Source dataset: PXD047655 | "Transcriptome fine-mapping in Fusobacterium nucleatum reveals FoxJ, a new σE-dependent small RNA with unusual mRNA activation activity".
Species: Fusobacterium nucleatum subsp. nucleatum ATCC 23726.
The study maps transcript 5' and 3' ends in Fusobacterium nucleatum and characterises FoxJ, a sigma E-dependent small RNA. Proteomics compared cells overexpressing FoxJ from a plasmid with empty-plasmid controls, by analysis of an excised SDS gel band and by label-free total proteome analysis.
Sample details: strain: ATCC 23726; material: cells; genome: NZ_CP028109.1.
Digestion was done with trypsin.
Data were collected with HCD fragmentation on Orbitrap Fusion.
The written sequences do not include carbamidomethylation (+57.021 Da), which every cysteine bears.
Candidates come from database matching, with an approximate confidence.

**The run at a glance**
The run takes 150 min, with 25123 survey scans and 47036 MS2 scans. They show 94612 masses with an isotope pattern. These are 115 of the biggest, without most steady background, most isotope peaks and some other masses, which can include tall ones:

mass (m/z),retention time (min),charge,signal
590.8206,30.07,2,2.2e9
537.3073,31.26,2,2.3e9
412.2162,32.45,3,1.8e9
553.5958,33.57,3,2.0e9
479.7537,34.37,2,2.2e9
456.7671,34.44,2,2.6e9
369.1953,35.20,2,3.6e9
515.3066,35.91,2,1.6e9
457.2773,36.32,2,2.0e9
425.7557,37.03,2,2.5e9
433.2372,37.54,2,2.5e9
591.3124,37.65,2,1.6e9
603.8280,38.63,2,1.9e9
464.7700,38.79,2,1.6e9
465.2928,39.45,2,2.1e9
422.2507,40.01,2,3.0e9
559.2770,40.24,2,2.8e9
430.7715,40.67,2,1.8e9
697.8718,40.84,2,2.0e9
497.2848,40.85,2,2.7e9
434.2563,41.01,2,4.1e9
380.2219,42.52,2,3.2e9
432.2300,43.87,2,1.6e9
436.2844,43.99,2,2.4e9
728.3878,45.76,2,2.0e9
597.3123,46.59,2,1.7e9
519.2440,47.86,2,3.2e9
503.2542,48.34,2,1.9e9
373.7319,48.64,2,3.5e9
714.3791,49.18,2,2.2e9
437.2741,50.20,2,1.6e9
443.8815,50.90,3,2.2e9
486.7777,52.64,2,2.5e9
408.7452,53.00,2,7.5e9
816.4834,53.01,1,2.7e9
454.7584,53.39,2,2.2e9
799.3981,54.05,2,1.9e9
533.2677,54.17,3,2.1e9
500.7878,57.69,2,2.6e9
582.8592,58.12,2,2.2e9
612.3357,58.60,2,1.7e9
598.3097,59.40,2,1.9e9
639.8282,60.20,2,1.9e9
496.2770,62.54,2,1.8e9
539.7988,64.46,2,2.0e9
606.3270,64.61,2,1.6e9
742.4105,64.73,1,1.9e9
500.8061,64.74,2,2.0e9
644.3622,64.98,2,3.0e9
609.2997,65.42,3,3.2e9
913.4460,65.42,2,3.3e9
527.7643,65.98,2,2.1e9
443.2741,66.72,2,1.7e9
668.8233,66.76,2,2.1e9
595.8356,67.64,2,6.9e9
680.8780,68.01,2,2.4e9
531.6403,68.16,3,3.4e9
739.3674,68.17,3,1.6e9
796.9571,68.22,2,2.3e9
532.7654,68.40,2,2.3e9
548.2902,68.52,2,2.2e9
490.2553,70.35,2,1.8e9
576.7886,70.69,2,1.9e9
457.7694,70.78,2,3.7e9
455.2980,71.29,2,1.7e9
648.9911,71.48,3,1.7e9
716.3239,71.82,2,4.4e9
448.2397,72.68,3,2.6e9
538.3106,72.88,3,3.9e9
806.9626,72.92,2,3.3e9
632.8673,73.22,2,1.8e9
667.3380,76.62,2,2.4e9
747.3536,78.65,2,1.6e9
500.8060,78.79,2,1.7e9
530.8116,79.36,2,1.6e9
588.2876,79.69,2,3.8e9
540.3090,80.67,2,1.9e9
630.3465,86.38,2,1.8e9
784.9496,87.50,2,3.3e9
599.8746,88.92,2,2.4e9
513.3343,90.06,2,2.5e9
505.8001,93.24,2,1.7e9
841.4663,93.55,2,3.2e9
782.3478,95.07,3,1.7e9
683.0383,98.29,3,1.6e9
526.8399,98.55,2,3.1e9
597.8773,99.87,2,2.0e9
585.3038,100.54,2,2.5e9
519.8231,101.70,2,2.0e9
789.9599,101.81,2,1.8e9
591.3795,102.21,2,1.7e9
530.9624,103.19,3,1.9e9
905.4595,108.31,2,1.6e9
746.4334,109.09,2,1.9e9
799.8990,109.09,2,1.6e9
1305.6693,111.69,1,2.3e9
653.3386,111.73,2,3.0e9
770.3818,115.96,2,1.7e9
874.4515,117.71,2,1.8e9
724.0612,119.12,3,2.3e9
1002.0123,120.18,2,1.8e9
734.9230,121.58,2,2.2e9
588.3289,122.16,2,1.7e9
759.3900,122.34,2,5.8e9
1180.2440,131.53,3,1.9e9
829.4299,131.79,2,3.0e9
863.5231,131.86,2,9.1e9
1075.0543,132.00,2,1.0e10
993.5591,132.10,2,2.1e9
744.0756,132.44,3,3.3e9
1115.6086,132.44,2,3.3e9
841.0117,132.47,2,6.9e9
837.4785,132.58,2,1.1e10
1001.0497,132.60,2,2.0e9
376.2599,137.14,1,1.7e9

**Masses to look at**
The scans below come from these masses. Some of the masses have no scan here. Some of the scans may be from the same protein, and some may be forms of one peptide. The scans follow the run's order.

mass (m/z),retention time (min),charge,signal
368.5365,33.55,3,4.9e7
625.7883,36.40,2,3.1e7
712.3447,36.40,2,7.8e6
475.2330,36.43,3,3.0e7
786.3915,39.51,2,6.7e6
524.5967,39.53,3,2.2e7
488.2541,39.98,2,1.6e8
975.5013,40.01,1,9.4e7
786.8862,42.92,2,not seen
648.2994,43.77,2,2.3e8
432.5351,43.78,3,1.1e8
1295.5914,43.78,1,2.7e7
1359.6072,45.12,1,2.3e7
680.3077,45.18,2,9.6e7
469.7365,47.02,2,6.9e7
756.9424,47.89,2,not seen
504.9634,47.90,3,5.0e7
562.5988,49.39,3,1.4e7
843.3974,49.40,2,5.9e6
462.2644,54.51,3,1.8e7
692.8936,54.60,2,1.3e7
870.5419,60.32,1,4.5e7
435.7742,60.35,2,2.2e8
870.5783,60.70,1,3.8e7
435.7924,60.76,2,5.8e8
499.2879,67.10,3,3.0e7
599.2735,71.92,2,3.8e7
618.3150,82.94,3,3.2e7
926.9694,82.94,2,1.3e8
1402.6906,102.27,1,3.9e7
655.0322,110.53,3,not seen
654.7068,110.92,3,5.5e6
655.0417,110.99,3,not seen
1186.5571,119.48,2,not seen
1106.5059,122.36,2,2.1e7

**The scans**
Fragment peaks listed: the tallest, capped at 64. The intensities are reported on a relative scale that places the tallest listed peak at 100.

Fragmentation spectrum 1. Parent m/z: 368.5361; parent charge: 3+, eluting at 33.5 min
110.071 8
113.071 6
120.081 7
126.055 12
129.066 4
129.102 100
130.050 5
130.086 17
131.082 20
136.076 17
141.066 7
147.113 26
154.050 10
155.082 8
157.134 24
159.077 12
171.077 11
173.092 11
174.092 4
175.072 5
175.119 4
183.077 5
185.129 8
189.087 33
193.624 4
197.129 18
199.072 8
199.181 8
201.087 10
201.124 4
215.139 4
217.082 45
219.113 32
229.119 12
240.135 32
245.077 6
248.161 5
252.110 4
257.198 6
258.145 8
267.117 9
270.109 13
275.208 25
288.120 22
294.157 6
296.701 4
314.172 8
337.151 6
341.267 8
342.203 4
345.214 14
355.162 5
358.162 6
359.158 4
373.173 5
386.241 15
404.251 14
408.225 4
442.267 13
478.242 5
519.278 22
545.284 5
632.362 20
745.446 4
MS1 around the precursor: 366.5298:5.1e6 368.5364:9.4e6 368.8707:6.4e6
Shortlist:
1. ASEAIIDEKK	secure, 99%
From: Multifunctional fusion protein (msrB, D5RDT2)
Ion assignments: {"129.102": "y1-H2O", "130.086": "y1-NH3", "131.082": "a2", "141.066": "b2-H2O", "147.113": "y1", "159.077": "b2", "193.624": "y3-H2O^2", "257.198": "y2-H2O", "270.109": "b3-H2O", "275.208": "y2", "288.120": "b3", "314.172": "int EAI", "342.203": "int IID", "355.162": "int DEK-H2O", "358.162": "int IDE", "359.158": "b4", "373.173": "int DEK", "386.241": "y3-H2O", "404.251": "y3", "519.278": "y4", "632.362": "y5", "745.446": "y6"}

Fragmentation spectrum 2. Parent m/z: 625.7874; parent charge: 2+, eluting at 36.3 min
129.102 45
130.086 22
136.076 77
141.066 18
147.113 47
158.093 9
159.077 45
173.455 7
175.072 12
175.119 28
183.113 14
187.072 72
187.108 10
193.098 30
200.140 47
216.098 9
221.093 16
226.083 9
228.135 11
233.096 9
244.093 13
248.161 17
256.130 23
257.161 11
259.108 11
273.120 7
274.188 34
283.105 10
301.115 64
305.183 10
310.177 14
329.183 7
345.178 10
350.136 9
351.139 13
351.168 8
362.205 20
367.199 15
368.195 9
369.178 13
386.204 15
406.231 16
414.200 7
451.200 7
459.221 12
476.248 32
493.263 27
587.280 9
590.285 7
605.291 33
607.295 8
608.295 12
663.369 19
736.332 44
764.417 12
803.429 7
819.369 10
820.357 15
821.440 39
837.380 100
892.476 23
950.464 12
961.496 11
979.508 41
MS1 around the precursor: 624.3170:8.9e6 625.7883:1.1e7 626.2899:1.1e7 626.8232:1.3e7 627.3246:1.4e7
Shortlist:
1. GENITMENNTK	secure, 99%
From: Multifunctional fusion protein (msrB, D5RDT2)
Ion assignments: {"129.102": "y1-H2O", "130.086": "y1-NH3", "147.113": "y1", "159.077": "a2", "187.072": "b2", "200.140": "int NI-CO", "216.098": "int NT", "226.083": "int EN-H2O", "228.135": "int NI", "233.096": "int TM", "244.093": "int EN", "248.161": "y2", "273.120": "a3", "283.105": "b3-H2O", "301.115": "b3", "329.183": "int NIT", "345.178": "y3-NH3", "362.205": "y3", "386.204": "a4", "414.200": "b4", "459.221": "y4-NH3", "476.248": "y4", "587.280": "y5-H2O", "605.291": "y5", "736.332": "y6", "819.369": "y7-H2O", "820.357": "y7-NH3", "837.380": "y7", "950.464": "y8"}

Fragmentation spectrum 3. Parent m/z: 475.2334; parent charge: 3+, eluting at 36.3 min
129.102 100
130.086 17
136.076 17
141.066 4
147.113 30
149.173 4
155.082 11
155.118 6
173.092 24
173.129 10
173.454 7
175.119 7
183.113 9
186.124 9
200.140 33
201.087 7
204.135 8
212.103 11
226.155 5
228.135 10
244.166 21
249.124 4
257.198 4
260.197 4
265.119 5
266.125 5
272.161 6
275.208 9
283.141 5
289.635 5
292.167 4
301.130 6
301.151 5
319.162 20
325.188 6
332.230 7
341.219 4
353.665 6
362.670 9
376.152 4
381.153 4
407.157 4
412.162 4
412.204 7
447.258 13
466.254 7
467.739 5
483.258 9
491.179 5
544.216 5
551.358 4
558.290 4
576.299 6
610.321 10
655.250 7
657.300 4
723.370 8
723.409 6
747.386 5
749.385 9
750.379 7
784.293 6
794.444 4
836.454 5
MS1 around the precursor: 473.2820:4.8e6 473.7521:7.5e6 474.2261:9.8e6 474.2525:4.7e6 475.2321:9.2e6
Shortlist:
1. AEEYHQDYLKK	secure, 99%
From: Multifunctional fusion protein (msrB, D5RDT2)
Ion assignments: {"129.102": "y1-H2O", "130.086": "y1-NH3", "136.076": "immonium Y", "147.113": "y1", "173.092": "a2", "201.087": "b2", "257.198": "y2-H2O", "275.208": "y2", "466.254": "y7^2", "551.358": "y4", "794.444": "y6"}

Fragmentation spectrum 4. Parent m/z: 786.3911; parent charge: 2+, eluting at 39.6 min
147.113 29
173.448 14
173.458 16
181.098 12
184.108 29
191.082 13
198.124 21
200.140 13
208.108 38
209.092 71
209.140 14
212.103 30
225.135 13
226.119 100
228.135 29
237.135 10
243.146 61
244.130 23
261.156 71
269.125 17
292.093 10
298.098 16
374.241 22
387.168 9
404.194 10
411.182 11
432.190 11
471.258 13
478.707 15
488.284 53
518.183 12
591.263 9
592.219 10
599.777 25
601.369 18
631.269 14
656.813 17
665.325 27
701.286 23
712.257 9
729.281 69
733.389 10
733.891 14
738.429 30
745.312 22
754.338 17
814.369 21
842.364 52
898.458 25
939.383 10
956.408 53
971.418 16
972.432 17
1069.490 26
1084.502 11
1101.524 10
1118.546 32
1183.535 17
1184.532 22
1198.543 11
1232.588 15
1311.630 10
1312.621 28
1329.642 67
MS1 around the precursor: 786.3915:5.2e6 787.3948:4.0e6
Shortlist:
1. KNPNGYCHINLNK	secure, 99%
From: Multifunctional fusion protein (msrB, D5RDT2)
Ion assignments: {"147.113": "y1", "184.108": "int NP-CO", "200.140": "int IN-CO", "212.103": "int NP", "225.135": "b2-H2O", "226.119": "b2-NH3", "228.135": "int IN", "243.146": "b2", "244.130": "y2-NH3", "261.156": "y2", "269.125": "int PNG", "298.098": "int CH", "374.241": "y3", "411.182": "int CHI", "432.190": "int PNGY", "471.258": "y4-NH3", "488.284": "y4", "518.183": "int GYCH", "591.263": "b10-NH3^2", "592.219": "int PNGYC", "599.777": "b10^2", "601.369": "y5", "656.813": "y11-NH3^2", "665.325": "y11^2", "729.281": "int PNGYCH", "738.429": "y6", "898.458": "y7", "971.418": "b8", "1084.502": "b9", "1101.524": "y9-NH3", "1118.546": "y9", "1198.543": "b10", "1232.588": "y10", "1311.630": "b11", "1312.621": "y11-NH3", "1329.642": "y11"}

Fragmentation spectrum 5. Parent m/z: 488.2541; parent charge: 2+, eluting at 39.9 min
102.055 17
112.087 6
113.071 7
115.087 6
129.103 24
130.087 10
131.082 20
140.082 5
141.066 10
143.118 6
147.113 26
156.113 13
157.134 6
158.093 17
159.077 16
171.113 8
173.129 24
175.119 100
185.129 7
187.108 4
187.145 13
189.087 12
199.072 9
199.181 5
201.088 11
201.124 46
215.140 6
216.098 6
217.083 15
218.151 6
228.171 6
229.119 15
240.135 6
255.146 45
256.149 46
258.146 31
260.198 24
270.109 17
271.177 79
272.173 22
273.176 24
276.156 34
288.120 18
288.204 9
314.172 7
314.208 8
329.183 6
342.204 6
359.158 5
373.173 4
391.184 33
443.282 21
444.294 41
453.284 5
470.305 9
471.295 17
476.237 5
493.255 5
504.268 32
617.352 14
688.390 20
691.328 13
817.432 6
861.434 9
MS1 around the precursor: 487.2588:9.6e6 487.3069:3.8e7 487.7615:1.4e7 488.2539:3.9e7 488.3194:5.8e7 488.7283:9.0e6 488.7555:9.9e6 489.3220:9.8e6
Relative to scan 1, this peptide measures about 128.09 Da lighter. The peaks in common include scan 1's b2, b3, b4 and y1. Shifted by that mass: scan 1's y3 to 276.156 (y2 here), y4 to 391.184 (y3 here), y5 to 504.268 (y4 here), y6 to 617.352 (y5 here).
Shortlist:
1. ASEAIIDEK	secure, 99%
From: Multifunctional fusion protein (msrB, D5RDT2)
Ion assignments: {"102.055": "immonium E", "129.103": "y1-H2O", "130.087": "y1-NH3", "131.082": "a2", "141.066": "b2-H2O", "147.113": "y1", "159.077": "b2", "258.146": "y2-H2O", "270.109": "b3-H2O", "276.156": "y2", "288.120": "b3", "314.172": "int EAI", "342.204": "int IID", "359.158": "b4", "373.173": "y3-H2O", "391.184": "y3", "504.268": "y4", "617.352": "y5", "688.390": "y6", "817.432": "y7"}

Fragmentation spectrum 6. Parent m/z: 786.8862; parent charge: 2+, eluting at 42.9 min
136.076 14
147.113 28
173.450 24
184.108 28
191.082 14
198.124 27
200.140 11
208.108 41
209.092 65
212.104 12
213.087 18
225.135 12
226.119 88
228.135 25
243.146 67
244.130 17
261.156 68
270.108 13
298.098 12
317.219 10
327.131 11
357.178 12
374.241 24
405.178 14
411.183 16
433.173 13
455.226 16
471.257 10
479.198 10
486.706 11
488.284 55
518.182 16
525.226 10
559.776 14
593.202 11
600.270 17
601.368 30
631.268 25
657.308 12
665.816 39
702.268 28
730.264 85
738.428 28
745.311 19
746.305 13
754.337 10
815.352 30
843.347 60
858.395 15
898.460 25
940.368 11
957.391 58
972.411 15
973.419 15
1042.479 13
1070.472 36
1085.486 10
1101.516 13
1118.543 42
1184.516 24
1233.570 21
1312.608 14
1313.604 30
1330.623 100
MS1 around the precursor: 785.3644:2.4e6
Relative to scan 4, the neutral mass is about 0.99 Da heavier. Recurring here: that scan's y1, y2, y3, y4, y5, y6, y7 and y9. Moved by the same mass, divided by the ion's charge: scan 4's b9 to 1085.486, b10^2 to 600.270, b11 to 1312.608, y10 to 1233.570, y11 to 1330.623.
Shortlist:
1. KNPN[Deamidated]GYCHINLNK	secure, 99%
From: Multifunctional fusion protein (msrB, D5RDT2)
Ion assignments: {"136.076": "immonium Y", "147.113": "y1", "184.108": "int NP-CO", "200.140": "int IN-CO", "212.104": "int NP", "213.087": "int PN[Deamidated]", "225.135": "b2-H2O", "226.119": "b2-NH3", "228.135": "int IN", "243.146": "b2", "244.130": "y2-NH3", "261.156": "y2", "270.108": "int PN[Deamidated]G", "298.098": "int CH", "327.131": "int NPN[Deamidated]", "374.241": "y3", "411.183": "int CHI", "433.173": "int PN[Deamidated]GY", "455.226": "b4", "471.257": "y4-NH3", "486.706": "b8^2", "488.284": "y4", "518.182": "int GYCH", "525.226": "int CHIN", "559.776": "y9^2", "593.202": "int PN[Deamidated]GYC", "600.270": "b10^2", "601.368": "y5", "665.816": "y11^2", "730.264": "int PN[Deamidated]GYCH", "738.428": "y6", "898.460": "y7", "1085.486": "b9", "1101.516": "y9-NH3", "1118.543": "y9", "1233.570": "y10", "1312.608": "b11", "1313.604": "y11-NH3", "1330.623": "y11"}

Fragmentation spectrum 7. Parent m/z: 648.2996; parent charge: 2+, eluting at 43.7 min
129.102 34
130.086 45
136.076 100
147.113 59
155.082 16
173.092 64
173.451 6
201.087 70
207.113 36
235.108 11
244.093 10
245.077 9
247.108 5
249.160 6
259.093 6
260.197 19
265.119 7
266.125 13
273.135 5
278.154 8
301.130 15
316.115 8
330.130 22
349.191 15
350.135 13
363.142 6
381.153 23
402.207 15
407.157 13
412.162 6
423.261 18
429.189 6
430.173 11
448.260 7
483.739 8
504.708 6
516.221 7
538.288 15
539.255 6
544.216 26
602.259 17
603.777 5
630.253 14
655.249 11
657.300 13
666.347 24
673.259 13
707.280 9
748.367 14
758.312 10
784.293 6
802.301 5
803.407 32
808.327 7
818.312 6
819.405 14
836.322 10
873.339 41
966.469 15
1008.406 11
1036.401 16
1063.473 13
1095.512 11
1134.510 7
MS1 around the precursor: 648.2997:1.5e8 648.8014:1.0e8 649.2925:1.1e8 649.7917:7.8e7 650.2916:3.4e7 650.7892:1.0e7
Against scan 3, the neutral mass is about 128.09 Da lighter. Shared peaks include scan 3's b2 and y1. Shifted by that mass, divided by the ion's charge: that scan's y4 to 423.261 (y3 here), y6 to 666.347 (y5 here), y7^2 to 402.207 (y6^2 here).
Shortlist:
1. AEEYHQDYLK	secure, 99%
From: Multifunctional fusion protein (msrB, D5RDT2)
Ion assignments: {"129.102": "y1-H2O", "130.086": "y1-NH3", "136.076": "immonium Y", "147.113": "y1", "173.092": "a2", "201.087": "b2", "244.093": "int QD", "259.093": "int EE", "260.197": "y2", "266.125": "int HQ", "273.135": "int YH-CO", "301.130": "int YH", "330.130": "b3", "381.153": "int HQD", "402.207": "y6^2", "407.157": "int QDY", "412.162": "int EYH-H2O", "423.261": "y3", "429.189": "int YHQ", "430.173": "int EYH", "483.739": "y7^2", "538.288": "y4", "539.255": "y8-H2O^2", "544.216": "int YHQD", "602.259": "a5", "603.777": "y9-H2O^2", "630.253": "b5", "666.347": "y5", "758.312": "b6", "803.407": "y6", "873.339": "b7", "966.469": "y7", "1008.406": "a8", "1036.401": "b8", "1095.512": "y8"}

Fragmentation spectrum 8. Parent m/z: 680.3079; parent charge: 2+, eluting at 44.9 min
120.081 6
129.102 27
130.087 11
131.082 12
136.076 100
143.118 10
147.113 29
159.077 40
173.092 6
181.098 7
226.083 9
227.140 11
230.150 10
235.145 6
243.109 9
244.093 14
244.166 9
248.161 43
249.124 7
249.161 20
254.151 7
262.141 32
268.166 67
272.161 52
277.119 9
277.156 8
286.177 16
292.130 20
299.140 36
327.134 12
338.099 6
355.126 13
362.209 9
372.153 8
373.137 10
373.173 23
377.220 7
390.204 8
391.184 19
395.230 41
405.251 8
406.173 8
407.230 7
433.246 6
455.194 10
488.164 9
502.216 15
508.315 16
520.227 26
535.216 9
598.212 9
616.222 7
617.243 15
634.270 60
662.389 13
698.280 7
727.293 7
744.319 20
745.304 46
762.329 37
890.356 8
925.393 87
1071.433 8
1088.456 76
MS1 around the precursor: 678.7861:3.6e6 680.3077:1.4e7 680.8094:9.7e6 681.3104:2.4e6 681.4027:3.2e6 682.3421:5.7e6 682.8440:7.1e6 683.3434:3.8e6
Shortlist:
1. TGIYYQNEEDK	secure, 99%
From: Multifunctional fusion protein (msrB, D5RDT2)
Ion assignments: {"129.102": "y1-H2O", "130.087": "y1-NH3", "131.082": "a2", "136.076": "immonium Y", "147.113": "y1", "159.077": "b2", "226.083": "int NE-H2O", "243.109": "int QN", "244.093": "int NE", "244.166": "a3", "249.161": "int IY-CO", "254.151": "b3-H2O", "262.141": "y2", "272.161": "b3", "277.156": "int IY", "292.130": "int YQ", "299.140": "int YY-CO", "327.134": "int YY", "355.126": "int NEE-H2O", "372.153": "int QNE", "373.137": "int NEE", "373.173": "y3-H2O", "391.184": "y3", "406.173": "int YQN", "455.194": "int YYQ", "488.164": "int NEED", "502.216": "y4-H2O", "520.227": "y4", "535.216": "int YQNE", "617.243": "y5-NH3", "634.270": "y5", "744.319": "y6-H2O", "745.304": "y6-NH3", "762.329": "y6", "925.393": "y7", "1071.433": "y8-NH3", "1088.456": "y8"}

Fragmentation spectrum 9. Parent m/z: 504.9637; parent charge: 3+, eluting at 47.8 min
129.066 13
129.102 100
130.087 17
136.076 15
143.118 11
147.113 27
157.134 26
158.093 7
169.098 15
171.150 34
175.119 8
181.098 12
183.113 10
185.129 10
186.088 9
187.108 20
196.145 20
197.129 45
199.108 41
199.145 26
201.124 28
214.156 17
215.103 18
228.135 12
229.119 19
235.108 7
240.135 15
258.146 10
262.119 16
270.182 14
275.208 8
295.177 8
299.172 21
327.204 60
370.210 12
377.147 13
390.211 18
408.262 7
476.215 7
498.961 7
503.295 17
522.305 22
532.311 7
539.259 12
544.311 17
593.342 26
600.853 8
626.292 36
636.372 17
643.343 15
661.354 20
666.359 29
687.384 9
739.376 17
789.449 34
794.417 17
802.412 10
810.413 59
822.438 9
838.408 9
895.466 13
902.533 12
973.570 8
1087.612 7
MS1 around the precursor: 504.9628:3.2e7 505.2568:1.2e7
Shortlist:
1. QIALNAIKEEQKK	secure, 99%
From: Multifunctional fusion protein (msrB, D5RDT2)
Ion assignments: {"129.102": "y1-H2O", "130.087": "y1-NH3", "147.113": "y1", "214.156": "a2", "258.146": "y4-NH3^2", "275.208": "y2", "295.177": "b3-H2O", "299.172": "int ALN", "370.210": "int ALNA", "408.262": "b4-H2O", "498.961": "precursor-H2O^3", "522.305": "b5-H2O", "532.311": "y4", "544.311": "y9^2", "593.342": "b6-H2O", "600.853": "y10^2", "636.372": "y11^2", "643.343": "y5-H2O", "661.354": "y5", "789.449": "y6", "902.533": "y7", "973.570": "y8", "1087.612": "y9"}

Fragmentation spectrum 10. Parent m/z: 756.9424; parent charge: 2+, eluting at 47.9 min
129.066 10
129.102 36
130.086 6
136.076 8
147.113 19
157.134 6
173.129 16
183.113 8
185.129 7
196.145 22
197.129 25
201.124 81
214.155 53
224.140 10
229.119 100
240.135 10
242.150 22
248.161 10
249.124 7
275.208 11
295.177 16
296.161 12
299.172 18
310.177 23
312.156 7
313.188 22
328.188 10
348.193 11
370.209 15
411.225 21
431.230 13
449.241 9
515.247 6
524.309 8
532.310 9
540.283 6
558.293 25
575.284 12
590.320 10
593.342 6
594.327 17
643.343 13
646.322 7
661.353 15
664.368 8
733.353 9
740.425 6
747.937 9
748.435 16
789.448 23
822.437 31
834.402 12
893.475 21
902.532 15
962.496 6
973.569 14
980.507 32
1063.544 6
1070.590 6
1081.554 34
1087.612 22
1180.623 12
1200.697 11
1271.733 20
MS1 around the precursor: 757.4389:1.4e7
The same neutral mass as scan 9, in a different charge state and at about the same time. The peaks in common include scan 9's y1, y2, y4, y5, y6, y7, y8 and y9.
Shortlist:
1. QIALNAIKEEQKK	secure, 99%
From: Multifunctional fusion protein (msrB, D5RDT2)
Ion assignments: {"129.102": "y1-H2O", "130.086": "y1-NH3", "147.113": "y1", "214.155": "a2", "224.140": "b2-H2O", "242.150": "b2", "275.208": "y2", "295.177": "b3-H2O", "296.161": "b3-NH3", "299.172": "int ALN", "313.188": "b3", "370.209": "int ALNA", "515.247": "int KEEQ", "532.310": "y4", "593.342": "b6-H2O", "594.327": "b6-NH3", "643.343": "y5-H2O", "661.353": "y5", "747.937": "precursor-H2O^2", "748.435": "precursor-NH3^2", "789.448": "y6", "902.532": "y7", "973.569": "y8", "1070.590": "y9-NH3", "1087.612": "y9", "1200.697": "y10", "1271.733": "y11"}

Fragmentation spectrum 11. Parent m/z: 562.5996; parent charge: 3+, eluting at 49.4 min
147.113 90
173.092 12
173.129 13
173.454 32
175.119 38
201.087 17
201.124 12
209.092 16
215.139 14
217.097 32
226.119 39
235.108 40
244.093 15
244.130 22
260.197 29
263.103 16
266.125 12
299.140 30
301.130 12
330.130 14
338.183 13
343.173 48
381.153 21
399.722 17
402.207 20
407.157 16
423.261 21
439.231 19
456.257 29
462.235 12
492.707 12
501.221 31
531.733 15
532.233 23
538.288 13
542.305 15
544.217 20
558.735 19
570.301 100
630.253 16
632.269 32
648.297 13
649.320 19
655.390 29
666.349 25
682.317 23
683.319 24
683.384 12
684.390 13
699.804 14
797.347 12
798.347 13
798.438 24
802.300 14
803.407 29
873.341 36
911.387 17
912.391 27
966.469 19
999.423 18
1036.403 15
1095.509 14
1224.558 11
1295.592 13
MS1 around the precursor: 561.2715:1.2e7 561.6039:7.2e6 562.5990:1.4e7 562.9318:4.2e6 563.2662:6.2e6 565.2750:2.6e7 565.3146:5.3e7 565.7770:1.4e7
Against scan 7, the neutral mass is about 390.19 Da heavier. Shared peaks include that scan's y2, y3, y4, y5, y6, y6^2, y7 and y8.
Shortlist:
1. FDKAEEYHQDYLK	secure, 99%
From: Multifunctional fusion protein (msrB, D5RDT2)
Ion assignments: {"147.113": "y1", "235.108": "a2", "260.197": "y2", "263.103": "b2", "330.130": "int AEE", "381.153": "int HQD", "402.207": "y6^2", "407.157": "int QDY", "423.261": "y3", "462.235": "b4", "538.288": "y4", "544.217": "int YHQD", "632.269": "b10^2", "648.297": "y10^2", "649.320": "y5-NH3", "666.349": "y5", "803.407": "y6", "966.469": "y7", "1095.509": "y8", "1224.558": "y9", "1295.592": "y10"}

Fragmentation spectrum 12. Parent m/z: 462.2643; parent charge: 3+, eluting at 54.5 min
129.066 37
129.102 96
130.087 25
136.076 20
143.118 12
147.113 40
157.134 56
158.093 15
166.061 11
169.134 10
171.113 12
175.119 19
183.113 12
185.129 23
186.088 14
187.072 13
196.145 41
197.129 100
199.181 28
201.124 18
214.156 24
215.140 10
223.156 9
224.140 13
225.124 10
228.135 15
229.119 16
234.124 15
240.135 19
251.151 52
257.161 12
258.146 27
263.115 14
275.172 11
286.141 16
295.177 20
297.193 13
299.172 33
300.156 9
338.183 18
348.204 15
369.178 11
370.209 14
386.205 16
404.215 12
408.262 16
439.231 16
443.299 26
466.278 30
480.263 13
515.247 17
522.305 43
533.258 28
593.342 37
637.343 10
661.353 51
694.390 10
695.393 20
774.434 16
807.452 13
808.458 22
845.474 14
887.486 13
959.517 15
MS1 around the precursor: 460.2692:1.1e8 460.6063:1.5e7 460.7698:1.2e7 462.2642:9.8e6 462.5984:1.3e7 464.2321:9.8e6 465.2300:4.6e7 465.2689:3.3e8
Compared with scan 9, this peptide measures about 128.10 Da lighter. Shared peaks include that scan's y1. Shifted by that mass: that scan's y4 to 404.215 (y3 here), y5 to 533.258 (y4 here), y6 to 661.353 (y5 here), y7 to 774.434 (y6 here), y8 to 845.474 (y7 here).
Shortlist:
1. QIALNAIKEEQK	secure, 99%
From: Multifunctional fusion protein (msrB, D5RDT2)
Ion assignments: {"129.102": "y1-H2O", "130.087": "y1-NH3", "147.113": "y1", "214.156": "a2", "224.140": "b2-H2O", "225.124": "b2-NH3", "257.161": "y2-H2O", "258.146": "y2-NH3", "275.172": "y2", "295.177": "b3-H2O", "299.172": "int ALN", "370.209": "int ALNA", "386.205": "y3-H2O", "404.215": "y3", "408.262": "b4-H2O", "480.263": "y8^2", "515.247": "y4-H2O", "522.305": "b5-H2O", "533.258": "y4", "593.342": "b6-H2O", "661.353": "y5", "774.434": "y6", "845.474": "y7", "959.517": "y8"}

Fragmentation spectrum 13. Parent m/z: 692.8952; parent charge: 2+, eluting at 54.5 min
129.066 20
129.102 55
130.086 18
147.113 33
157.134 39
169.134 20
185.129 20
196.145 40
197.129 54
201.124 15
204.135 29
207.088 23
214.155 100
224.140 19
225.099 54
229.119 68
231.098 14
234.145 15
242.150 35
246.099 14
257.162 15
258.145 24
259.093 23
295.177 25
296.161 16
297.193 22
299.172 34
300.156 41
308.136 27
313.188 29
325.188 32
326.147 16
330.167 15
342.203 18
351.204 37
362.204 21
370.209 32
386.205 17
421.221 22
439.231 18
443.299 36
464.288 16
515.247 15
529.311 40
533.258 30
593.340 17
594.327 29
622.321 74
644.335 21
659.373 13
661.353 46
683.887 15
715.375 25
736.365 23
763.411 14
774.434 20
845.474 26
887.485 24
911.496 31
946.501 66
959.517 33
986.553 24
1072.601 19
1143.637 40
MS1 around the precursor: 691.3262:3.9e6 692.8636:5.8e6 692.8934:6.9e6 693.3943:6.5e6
Same neutral mass as scan 12, in a different charge state and at about the same time. Recurring here: that scan's y1, y4, y5, y6, y7 and y8.
Shortlist:
1. QIALNAIKEEQK	secure, 99%
From: Multifunctional fusion protein (msrB, D5RDT2)
Ion assignments: {"129.102": "y1-H2O", "130.086": "y1-NH3", "147.113": "y1", "214.155": "a2", "224.140": "b2-H2O", "242.150": "b2", "257.162": "y2-H2O", "258.145": "y2-NH3", "295.177": "b3-H2O", "296.161": "b3-NH3", "299.172": "int ALN", "313.188": "b3", "370.209": "int ALNA", "386.205": "y3-H2O", "515.247": "y4-H2O", "533.258": "y4", "593.340": "b6-H2O", "594.327": "b6-NH3", "661.353": "y5", "683.887": "precursor-H2O^2", "774.434": "y6", "845.474": "y7", "959.517": "y8", "1072.601": "y9", "1143.637": "y10"}
Probable co-eluting peptide: HSTIPINPYGASK (2+, m/z 692.87): b2 225.099, y2 234.145, b3 326.147, y4 362.204, b4 439.231, y6 622.321, y7 736.365, b7 763.411, y9 946.501

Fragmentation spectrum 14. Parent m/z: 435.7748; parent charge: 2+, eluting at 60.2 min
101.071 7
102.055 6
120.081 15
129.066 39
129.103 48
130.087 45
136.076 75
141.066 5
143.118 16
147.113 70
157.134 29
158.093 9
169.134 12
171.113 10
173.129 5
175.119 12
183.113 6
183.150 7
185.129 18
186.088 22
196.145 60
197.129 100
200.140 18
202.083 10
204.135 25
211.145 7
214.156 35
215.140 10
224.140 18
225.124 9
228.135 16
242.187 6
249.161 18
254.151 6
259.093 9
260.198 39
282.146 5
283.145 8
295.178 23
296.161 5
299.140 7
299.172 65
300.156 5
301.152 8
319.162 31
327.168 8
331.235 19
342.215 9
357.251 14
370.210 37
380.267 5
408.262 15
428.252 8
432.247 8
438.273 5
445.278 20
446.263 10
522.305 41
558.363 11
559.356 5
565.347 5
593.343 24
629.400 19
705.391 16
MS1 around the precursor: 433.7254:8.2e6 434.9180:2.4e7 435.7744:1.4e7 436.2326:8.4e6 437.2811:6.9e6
Compared with scan 12, the neutral mass is about 514.24 Da lighter. Recurring here: that scan's y1. Shifted by that mass: scan 12's y6 to 260.198 (y2 here), y7 to 331.235 (y3 here), y8 to 445.278 (y4 here).
Shortlist:
1. QIALNAIK	secure, 99%
From: Multifunctional fusion protein (msrB, D5RDT2)
Ion assignments: {"101.071": "a1", "129.103": "y1-H2O", "130.087": "y1-NH3", "147.113": "y1", "214.156": "a2", "224.140": "b2-H2O", "225.124": "b2-NH3", "242.187": "y2-H2O", "260.198": "y2", "295.178": "b3-H2O", "296.161": "b3-NH3", "299.172": "int ALN", "331.235": "y3", "370.210": "int ALNA", "408.262": "b4-H2O", "428.252": "y4-NH3", "445.278": "y4", "522.305": "b5-H2O", "558.363": "y5", "593.343": "b6-H2O", "629.400": "y6"}

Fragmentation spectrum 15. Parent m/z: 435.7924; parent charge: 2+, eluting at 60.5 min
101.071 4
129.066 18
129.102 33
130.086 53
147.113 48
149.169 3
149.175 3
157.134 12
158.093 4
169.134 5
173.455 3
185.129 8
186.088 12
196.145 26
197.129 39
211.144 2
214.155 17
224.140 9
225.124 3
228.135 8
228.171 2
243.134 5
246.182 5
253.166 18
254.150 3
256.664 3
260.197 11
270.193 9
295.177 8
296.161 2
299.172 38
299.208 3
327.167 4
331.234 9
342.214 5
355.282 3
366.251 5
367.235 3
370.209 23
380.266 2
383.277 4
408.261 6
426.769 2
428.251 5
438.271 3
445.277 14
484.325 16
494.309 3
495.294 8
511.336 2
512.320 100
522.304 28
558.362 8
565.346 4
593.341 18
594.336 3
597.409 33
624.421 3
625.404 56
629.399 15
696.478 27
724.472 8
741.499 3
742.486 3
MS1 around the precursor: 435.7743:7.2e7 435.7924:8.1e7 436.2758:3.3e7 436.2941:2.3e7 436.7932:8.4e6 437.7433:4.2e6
Shortlist:
1. KIALNAIK	secure, 99%
From: a variant or close relative of Multifunctional fusion protein (msrB, D5RDT2)
Ion assignments: {"129.102": "y1-H2O", "130.086": "y1-NH3", "147.113": "y1", "260.197": "y2", "299.172": "int ALN", "331.234": "y3", "370.209": "int ALNA", "428.251": "y4-NH3", "445.277": "y4", "558.362": "y5", "629.399": "y6", "696.478": "a7", "724.472": "b7", "742.486": "y7"}

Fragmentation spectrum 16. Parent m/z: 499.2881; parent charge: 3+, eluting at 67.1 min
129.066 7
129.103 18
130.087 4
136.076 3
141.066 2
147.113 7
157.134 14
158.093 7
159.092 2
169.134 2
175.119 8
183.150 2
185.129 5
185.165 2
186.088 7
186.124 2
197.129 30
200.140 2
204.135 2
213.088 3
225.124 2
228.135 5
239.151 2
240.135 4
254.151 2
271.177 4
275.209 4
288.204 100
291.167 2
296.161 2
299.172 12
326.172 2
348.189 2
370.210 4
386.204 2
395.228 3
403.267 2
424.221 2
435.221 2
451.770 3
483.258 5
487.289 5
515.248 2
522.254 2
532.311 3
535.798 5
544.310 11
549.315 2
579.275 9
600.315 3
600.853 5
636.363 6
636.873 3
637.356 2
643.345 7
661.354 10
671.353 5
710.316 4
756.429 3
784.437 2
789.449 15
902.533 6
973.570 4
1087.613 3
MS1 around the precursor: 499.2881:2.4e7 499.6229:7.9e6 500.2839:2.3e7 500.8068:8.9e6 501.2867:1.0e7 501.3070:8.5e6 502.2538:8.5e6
Relative to scan 9, the neutral mass is about 17.03 Da lighter. The peaks in common include that scan's y4, y5, y6, y7, y8, y9, y9^2 and y10^2.
Shortlist:
1. [Gln->pyro-Glu]-QIALNAIKEEQKK	secure, 99%
From: Multifunctional fusion protein (msrB, D5RDT2)
Ion assignments: {"129.103": "y1-H2O", "130.087": "y1-NH3", "147.113": "y1", "197.129": "a2", "225.124": "b2", "275.209": "y2", "296.161": "b3", "299.172": "int ALN", "370.210": "int ALNA", "386.204": "int EQK", "395.228": "y6^2", "403.267": "y3", "451.770": "y7^2", "487.289": "y8^2", "515.248": "int KEEQ", "532.311": "y4", "535.798": "y9-NH3^2", "544.310": "y9^2", "600.853": "y10^2", "643.345": "y5-H2O", "661.354": "y5", "789.449": "y6", "902.533": "y7", "973.570": "y8", "1087.613": "y9"}

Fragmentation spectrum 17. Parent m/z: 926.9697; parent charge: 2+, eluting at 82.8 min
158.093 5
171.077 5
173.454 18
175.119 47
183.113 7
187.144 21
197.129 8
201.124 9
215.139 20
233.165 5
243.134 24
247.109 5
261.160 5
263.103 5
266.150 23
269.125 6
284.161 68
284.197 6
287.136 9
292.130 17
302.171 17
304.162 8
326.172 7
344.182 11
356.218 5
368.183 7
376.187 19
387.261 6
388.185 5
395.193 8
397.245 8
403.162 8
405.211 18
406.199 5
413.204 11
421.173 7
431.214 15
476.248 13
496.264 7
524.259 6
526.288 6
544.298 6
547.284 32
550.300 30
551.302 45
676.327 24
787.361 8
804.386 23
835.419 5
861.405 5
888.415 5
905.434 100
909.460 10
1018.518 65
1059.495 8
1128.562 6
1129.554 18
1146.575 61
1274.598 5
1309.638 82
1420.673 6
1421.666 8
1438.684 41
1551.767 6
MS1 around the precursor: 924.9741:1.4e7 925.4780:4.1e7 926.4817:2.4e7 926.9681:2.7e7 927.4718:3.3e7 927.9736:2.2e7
Shortlist:
1. LSTLEYQITQEAATER	secure, 99%
From: Multifunctional fusion protein (msrB, D5RDT2)
Ion assignments: {"158.093": "y1-NH3", "175.119": "y1", "183.113": "b2-H2O", "187.144": "int TL-CO", "197.129": "int TL-H2O", "201.124": "b2", "215.139": "int TL", "243.134": "int LE", "284.161": "b3-H2O", "287.136": "y2-NH3", "292.130": "int YQ", "302.171": "b3", "304.162": "y2", "326.172": "int TLE-H2O", "344.182": "int TLE", "388.185": "y3-NH3", "397.245": "b4-H2O", "403.162": "int EYQ-H2O", "405.211": "y3", "406.199": "int LEY", "421.173": "int EYQ", "431.214": "int STLE", "476.248": "y4", "526.288": "b5-H2O", "544.298": "b5", "547.284": "y5", "676.327": "y6", "787.361": "y7-NH3", "804.386": "y7", "835.419": "b7", "888.415": "y8-NH3", "905.434": "y8", "1018.518": "y9", "1128.562": "y10-H2O", "1129.554": "y10-NH3", "1146.575": "y10", "1309.638": "y11", "1420.673": "y12-H2O", "1421.666": "y12-NH3", "1438.684": "y12", "1551.767": "y13"}

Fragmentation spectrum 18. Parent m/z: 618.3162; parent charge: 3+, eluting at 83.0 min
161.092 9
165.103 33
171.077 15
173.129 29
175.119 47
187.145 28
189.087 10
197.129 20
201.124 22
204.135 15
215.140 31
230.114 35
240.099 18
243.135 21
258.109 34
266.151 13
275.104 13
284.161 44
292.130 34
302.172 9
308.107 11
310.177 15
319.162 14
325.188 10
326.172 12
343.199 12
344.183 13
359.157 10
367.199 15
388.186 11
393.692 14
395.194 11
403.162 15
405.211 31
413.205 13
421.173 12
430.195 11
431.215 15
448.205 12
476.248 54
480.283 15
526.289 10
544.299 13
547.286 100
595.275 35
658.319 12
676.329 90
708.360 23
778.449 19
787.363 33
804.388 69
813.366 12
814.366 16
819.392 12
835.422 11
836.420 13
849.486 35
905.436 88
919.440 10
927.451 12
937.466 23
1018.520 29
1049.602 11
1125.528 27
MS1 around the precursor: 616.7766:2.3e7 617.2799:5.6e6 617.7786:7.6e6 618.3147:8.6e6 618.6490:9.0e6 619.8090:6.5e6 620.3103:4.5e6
The same neutral mass as scan 17, at another charge and at about the same time. The peaks in common include that scan's y1, y3, y4, y5, y6, y7, y8 and y9.
Shortlist:
1. LSTLEYQITQEAATER	secure, 98%
From: Multifunctional fusion protein (msrB, D5RDT2)
Ion assignments: {"161.092": "int ST-CO", "171.077": "int ST-H2O", "173.129": "a2", "175.119": "y1", "187.145": "int TL-CO", "189.087": "int ST", "197.129": "int TL-H2O", "201.124": "b2", "215.140": "int TL", "230.114": "y4-NH3^2", "240.099": "int QE-H2O", "243.135": "int LE", "258.109": "int QE", "284.161": "b3-H2O", "292.130": "int YQ", "302.172": "b3", "325.188": "int QIT-H2O", "326.172": "int TLE-H2O", "343.199": "int QIT", "344.183": "int TLE", "359.157": "int TQE", "388.186": "y3-NH3", "393.692": "y7-H2O^2", "403.162": "int EYQ-H2O", "405.211": "y3", "421.173": "int EYQ", "430.195": "int TQEA", "431.215": "int STLE", "476.248": "y4", "526.289": "b5-H2O", "544.299": "b5", "547.286": "y5", "658.319": "y6-H2O", "676.329": "y6", "787.363": "y7-NH3", "804.388": "y7", "835.422": "b7", "905.436": "y8", "1018.520": "y9"}

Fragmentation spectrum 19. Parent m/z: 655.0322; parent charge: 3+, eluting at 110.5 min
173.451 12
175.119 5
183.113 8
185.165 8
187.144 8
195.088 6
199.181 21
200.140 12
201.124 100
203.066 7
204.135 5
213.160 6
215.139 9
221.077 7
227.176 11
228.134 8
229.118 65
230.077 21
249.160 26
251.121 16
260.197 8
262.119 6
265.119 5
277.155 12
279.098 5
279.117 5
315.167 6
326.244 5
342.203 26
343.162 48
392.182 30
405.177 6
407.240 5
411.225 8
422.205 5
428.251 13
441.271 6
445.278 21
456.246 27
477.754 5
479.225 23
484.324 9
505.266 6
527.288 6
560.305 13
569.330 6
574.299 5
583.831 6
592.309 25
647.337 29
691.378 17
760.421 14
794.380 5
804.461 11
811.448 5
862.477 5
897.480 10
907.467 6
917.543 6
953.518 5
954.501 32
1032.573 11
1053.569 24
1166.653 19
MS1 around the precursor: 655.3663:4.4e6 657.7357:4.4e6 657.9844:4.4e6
Shortlist:
1. DLIIDNIIVGHISN[Deamidated]GQIK	secure, 99%
From: Multifunctional fusion protein (msrB, D5RDT2)
Ion assignments: {"185.165": "int IV-CO", "195.088": "int GH", "199.181": "int LI-CO", "200.140": "int NI-CO", "201.124": "a2", "203.066": "int SN[Deamidated]", "213.160": "int IV", "227.176": "int LI", "228.134": "int NI", "229.118": "b2", "230.077": "int DN", "260.197": "y2", "315.167": "y6-H2O^2", "326.244": "int IIV", "342.203": "b3", "343.162": "int IDN", "407.240": "int IVGH", "428.251": "y4-NH3", "445.278": "y4", "456.246": "int IIDN", "477.754": "y9^2", "527.288": "y10^2", "560.305": "y5", "583.831": "y11^2", "647.337": "y6", "760.421": "y7", "811.448": "y15^2", "897.480": "y8", "954.501": "y9", "1053.569": "y10", "1166.653": "y11"}

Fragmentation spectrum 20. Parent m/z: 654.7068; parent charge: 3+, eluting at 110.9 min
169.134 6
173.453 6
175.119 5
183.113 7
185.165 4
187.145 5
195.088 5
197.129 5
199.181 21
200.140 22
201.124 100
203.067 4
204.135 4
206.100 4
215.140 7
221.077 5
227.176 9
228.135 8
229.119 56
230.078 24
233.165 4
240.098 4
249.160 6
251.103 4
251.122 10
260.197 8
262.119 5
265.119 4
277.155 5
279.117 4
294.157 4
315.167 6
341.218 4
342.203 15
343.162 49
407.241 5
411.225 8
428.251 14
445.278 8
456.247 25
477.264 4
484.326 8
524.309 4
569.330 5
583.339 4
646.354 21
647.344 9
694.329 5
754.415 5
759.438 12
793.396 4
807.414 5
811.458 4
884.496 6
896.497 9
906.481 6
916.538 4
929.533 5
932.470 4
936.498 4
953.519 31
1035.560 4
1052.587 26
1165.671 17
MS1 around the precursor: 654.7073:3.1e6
Compared with scan 19, this peptide measures about 0.98 Da lighter. Recurring here: scan 19's b2, b3, y2 and y4. Moved by the same mass, divided by the ion's charge: scan 19's y6 to 646.354, y7 to 759.438, y8 to 896.497, y9 to 953.519, y9^2 to 477.264.
Shortlist:
1. DLIIDNIIVGHISNGQIK	secure, 99%
From: Multifunctional fusion protein (msrB, D5RDT2)
Ion assignments: {"195.088": "int GH", "199.181": "int LI-CO", "200.140": "int NI-CO", "201.124": "a2", "227.176": "int LI", "228.135": "int NI", "229.119": "b2", "230.078": "int DN", "260.197": "y2", "294.157": "int VGH", "315.167": "y6-NH3^2", "341.218": "int NII", "342.203": "b3", "343.162": "int IDN", "407.241": "int IVGH", "428.251": "y4-NH3", "445.278": "y4", "456.247": "int IIDN", "477.264": "y9^2", "583.339": "y11^2", "646.354": "y6", "754.415": "y14^2", "759.438": "y7", "896.497": "y8", "936.498": "y9-NH3", "953.519": "y9", "1035.560": "y10-NH3", "1052.587": "y10", "1165.671": "y11"}

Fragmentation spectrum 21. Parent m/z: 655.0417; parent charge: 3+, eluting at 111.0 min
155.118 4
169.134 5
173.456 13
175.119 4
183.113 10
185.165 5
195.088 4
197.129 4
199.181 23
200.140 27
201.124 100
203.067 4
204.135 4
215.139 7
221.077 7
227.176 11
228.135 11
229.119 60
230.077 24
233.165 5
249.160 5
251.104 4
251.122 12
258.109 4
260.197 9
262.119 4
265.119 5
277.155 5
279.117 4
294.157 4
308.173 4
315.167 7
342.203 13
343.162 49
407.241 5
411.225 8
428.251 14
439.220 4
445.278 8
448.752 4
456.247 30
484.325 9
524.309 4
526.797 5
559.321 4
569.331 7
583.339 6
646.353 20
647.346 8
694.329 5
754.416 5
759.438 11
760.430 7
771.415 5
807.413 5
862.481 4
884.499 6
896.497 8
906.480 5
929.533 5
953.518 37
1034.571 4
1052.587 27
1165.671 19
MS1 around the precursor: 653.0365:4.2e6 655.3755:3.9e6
Shortlist:
1. DLIIDNIIVGHISNGQIK with an M+1 precursor	probable, 90%
From: Multifunctional fusion protein (msrB, D5RDT2)
Ion assignments: {"195.088": "int GH", "199.181": "int LI-CO", "200.140": "int NI-CO", "201.124": "a2", "227.176": "int LI", "228.135": "int NI", "229.119": "b2", "230.077": "int DN", "260.197": "y2", "294.157": "int VGH", "308.173": "int GHI", "315.167": "y6-NH3^2", "342.203": "b3", "343.162": "int IDN", "407.241": "int IVGH", "428.251": "y4-NH3", "445.278": "y4", "448.752": "y8^2", "456.247": "int IIDN", "526.797": "y10^2", "559.321": "y5", "583.339": "y11^2", "646.353": "y6", "754.416": "y14^2", "759.438": "y7", "896.497": "y8", "953.518": "y9", "1034.571": "y10-H2O", "1052.587": "y10", "1165.671": "y11"}

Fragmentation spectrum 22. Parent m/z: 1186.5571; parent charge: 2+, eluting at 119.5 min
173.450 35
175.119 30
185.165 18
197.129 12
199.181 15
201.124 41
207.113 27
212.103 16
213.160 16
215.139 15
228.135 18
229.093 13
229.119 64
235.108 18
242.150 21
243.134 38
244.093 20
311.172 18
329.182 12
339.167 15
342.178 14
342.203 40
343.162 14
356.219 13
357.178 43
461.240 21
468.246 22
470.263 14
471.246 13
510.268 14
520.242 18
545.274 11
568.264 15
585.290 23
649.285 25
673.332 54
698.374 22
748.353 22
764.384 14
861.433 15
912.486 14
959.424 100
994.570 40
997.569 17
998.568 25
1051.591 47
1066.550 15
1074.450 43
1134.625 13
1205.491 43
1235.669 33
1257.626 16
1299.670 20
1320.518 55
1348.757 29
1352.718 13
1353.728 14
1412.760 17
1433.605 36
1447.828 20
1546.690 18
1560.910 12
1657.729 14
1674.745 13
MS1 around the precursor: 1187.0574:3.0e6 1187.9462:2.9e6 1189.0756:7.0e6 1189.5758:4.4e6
Shortlist:
1. DLLENIQLIDMN[Deamidated]GNDYTFSR	secure, 99%
From: Multifunctional fusion protein (msrB, D5RDT2)
Ion assignments: {"175.119": "y1", "201.124": "a2", "207.113": "int FS-CO", "215.139": "int LE-CO", "228.135": "int NI", "229.119": "b2", "235.108": "int FS", "242.150": "int IQ", "243.134": "int LE", "244.093": "int EN", "339.167": "int LEN-H2O", "342.203": "b3", "356.219": "int LLE", "357.178": "int LEN", "470.263": "int LLEN", "471.246": "b4", "510.268": "y4", "568.264": "b5-NH3", "585.290": "b5", "673.332": "y5", "698.374": "b6", "959.424": "y8", "1074.450": "y9", "1205.491": "y10", "1320.518": "y11", "1433.605": "y12", "1546.690": "y13", "1657.729": "y14-NH3", "1674.745": "y14"}

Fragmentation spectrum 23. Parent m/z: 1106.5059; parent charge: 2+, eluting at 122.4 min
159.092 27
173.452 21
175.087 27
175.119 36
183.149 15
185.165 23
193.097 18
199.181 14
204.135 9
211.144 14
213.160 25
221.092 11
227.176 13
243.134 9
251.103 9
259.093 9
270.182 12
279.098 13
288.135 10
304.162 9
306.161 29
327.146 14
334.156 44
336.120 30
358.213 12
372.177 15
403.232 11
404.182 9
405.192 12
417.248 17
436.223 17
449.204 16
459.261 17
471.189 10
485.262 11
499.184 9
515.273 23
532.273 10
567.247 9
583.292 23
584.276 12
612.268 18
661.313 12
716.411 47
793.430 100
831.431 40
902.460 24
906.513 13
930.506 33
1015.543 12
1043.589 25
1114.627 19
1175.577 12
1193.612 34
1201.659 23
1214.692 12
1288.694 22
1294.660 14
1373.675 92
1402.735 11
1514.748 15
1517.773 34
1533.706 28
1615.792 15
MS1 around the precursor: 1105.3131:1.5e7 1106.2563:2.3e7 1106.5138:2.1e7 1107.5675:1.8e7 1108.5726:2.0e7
Shortlist:
1. FWASWCPTCLAGLEELDR with an M+1 precursor	secure, 99%
From: Multifunctional fusion protein (msrB, D5RDT2)
Ion assignments: {"159.092": "immonium W", "175.119": "y1", "306.161": "a2", "334.156": "b2", "372.177": "int LEE", "403.232": "y3", "405.192": "b3", "485.262": "int LEEL", "532.273": "y4", "661.313": "y5", "902.460": "y8", "1015.543": "y9", "1175.577": "y10", "1373.675": "y12", "1533.706": "y13"}

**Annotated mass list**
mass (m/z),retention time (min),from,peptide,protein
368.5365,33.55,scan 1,ASEAIIDEKK,msrB
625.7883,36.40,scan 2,GENITMENNTK,msrB
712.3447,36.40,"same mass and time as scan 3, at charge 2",AEEYHQDYLKK,msrB
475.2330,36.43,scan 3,AEEYHQDYLKK,msrB
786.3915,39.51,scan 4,KNPNGYCHINLNK,msrB
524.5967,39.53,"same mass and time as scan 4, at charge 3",KNPNGYCHINLNK,msrB
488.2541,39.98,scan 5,ASEAIIDEK,msrB
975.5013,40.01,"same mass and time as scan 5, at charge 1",ASEAIIDEK,msrB
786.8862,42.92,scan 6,KNPN[Deamidated]GYCHINLNK,msrB
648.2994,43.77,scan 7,AEEYHQDYLK,msrB
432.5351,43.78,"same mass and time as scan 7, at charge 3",AEEYHQDYLK,msrB
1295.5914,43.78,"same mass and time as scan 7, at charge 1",AEEYHQDYLK,msrB
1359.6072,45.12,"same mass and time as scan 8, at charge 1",TGIYYQNEEDK,msrB
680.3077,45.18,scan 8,TGIYYQNEEDK,msrB
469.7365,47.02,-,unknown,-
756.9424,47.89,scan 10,QIALNAIKEEQKK,msrB
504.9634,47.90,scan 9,QIALNAIKEEQKK,msrB
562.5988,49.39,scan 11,FDKAEEYHQDYLK,msrB
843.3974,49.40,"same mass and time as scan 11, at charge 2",FDKAEEYHQDYLK,msrB
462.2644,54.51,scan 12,QIALNAIKEEQK,msrB
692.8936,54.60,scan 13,QIALNAIKEEQK,msrB
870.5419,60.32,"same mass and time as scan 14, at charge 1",QIALNAIK,msrB
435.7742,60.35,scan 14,QIALNAIK,msrB
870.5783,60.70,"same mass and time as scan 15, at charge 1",KIALNAIK,a variant or close relative of msrB
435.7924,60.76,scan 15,KIALNAIK,a variant or close relative of msrB
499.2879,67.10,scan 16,[Gln->pyro-Glu]-QIALNAIKEEQKK,msrB
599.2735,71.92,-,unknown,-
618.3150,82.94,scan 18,LSTLEYQITQEAATER,msrB
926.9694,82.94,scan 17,LSTLEYQITQEAATER,msrB
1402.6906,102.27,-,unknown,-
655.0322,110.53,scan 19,DLIIDNIIVGHISN[Deamidated]GQIK,msrB
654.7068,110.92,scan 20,DLIIDNIIVGHISNGQIK,msrB
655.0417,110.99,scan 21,DLIIDNIIVGHISNGQIK with an M+1 precursor,msrB
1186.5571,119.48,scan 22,DLLENIQLIDMN[Deamidated]GNDYTFSR,msrB
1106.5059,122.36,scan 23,FWASWCPTCLAGLEELDR with an M+1 precursor,msrB

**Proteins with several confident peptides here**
- Scans 1, 2, 3, 4, 5, 6, 7, 8, 9, 10, 11, 12, 13, 14, 15, 16, 17, 18, 19, 20, 21, 22 and 23: 16 peptides of Multifunctional fusion protein (msrB, D5RDT2) or of its close relatives.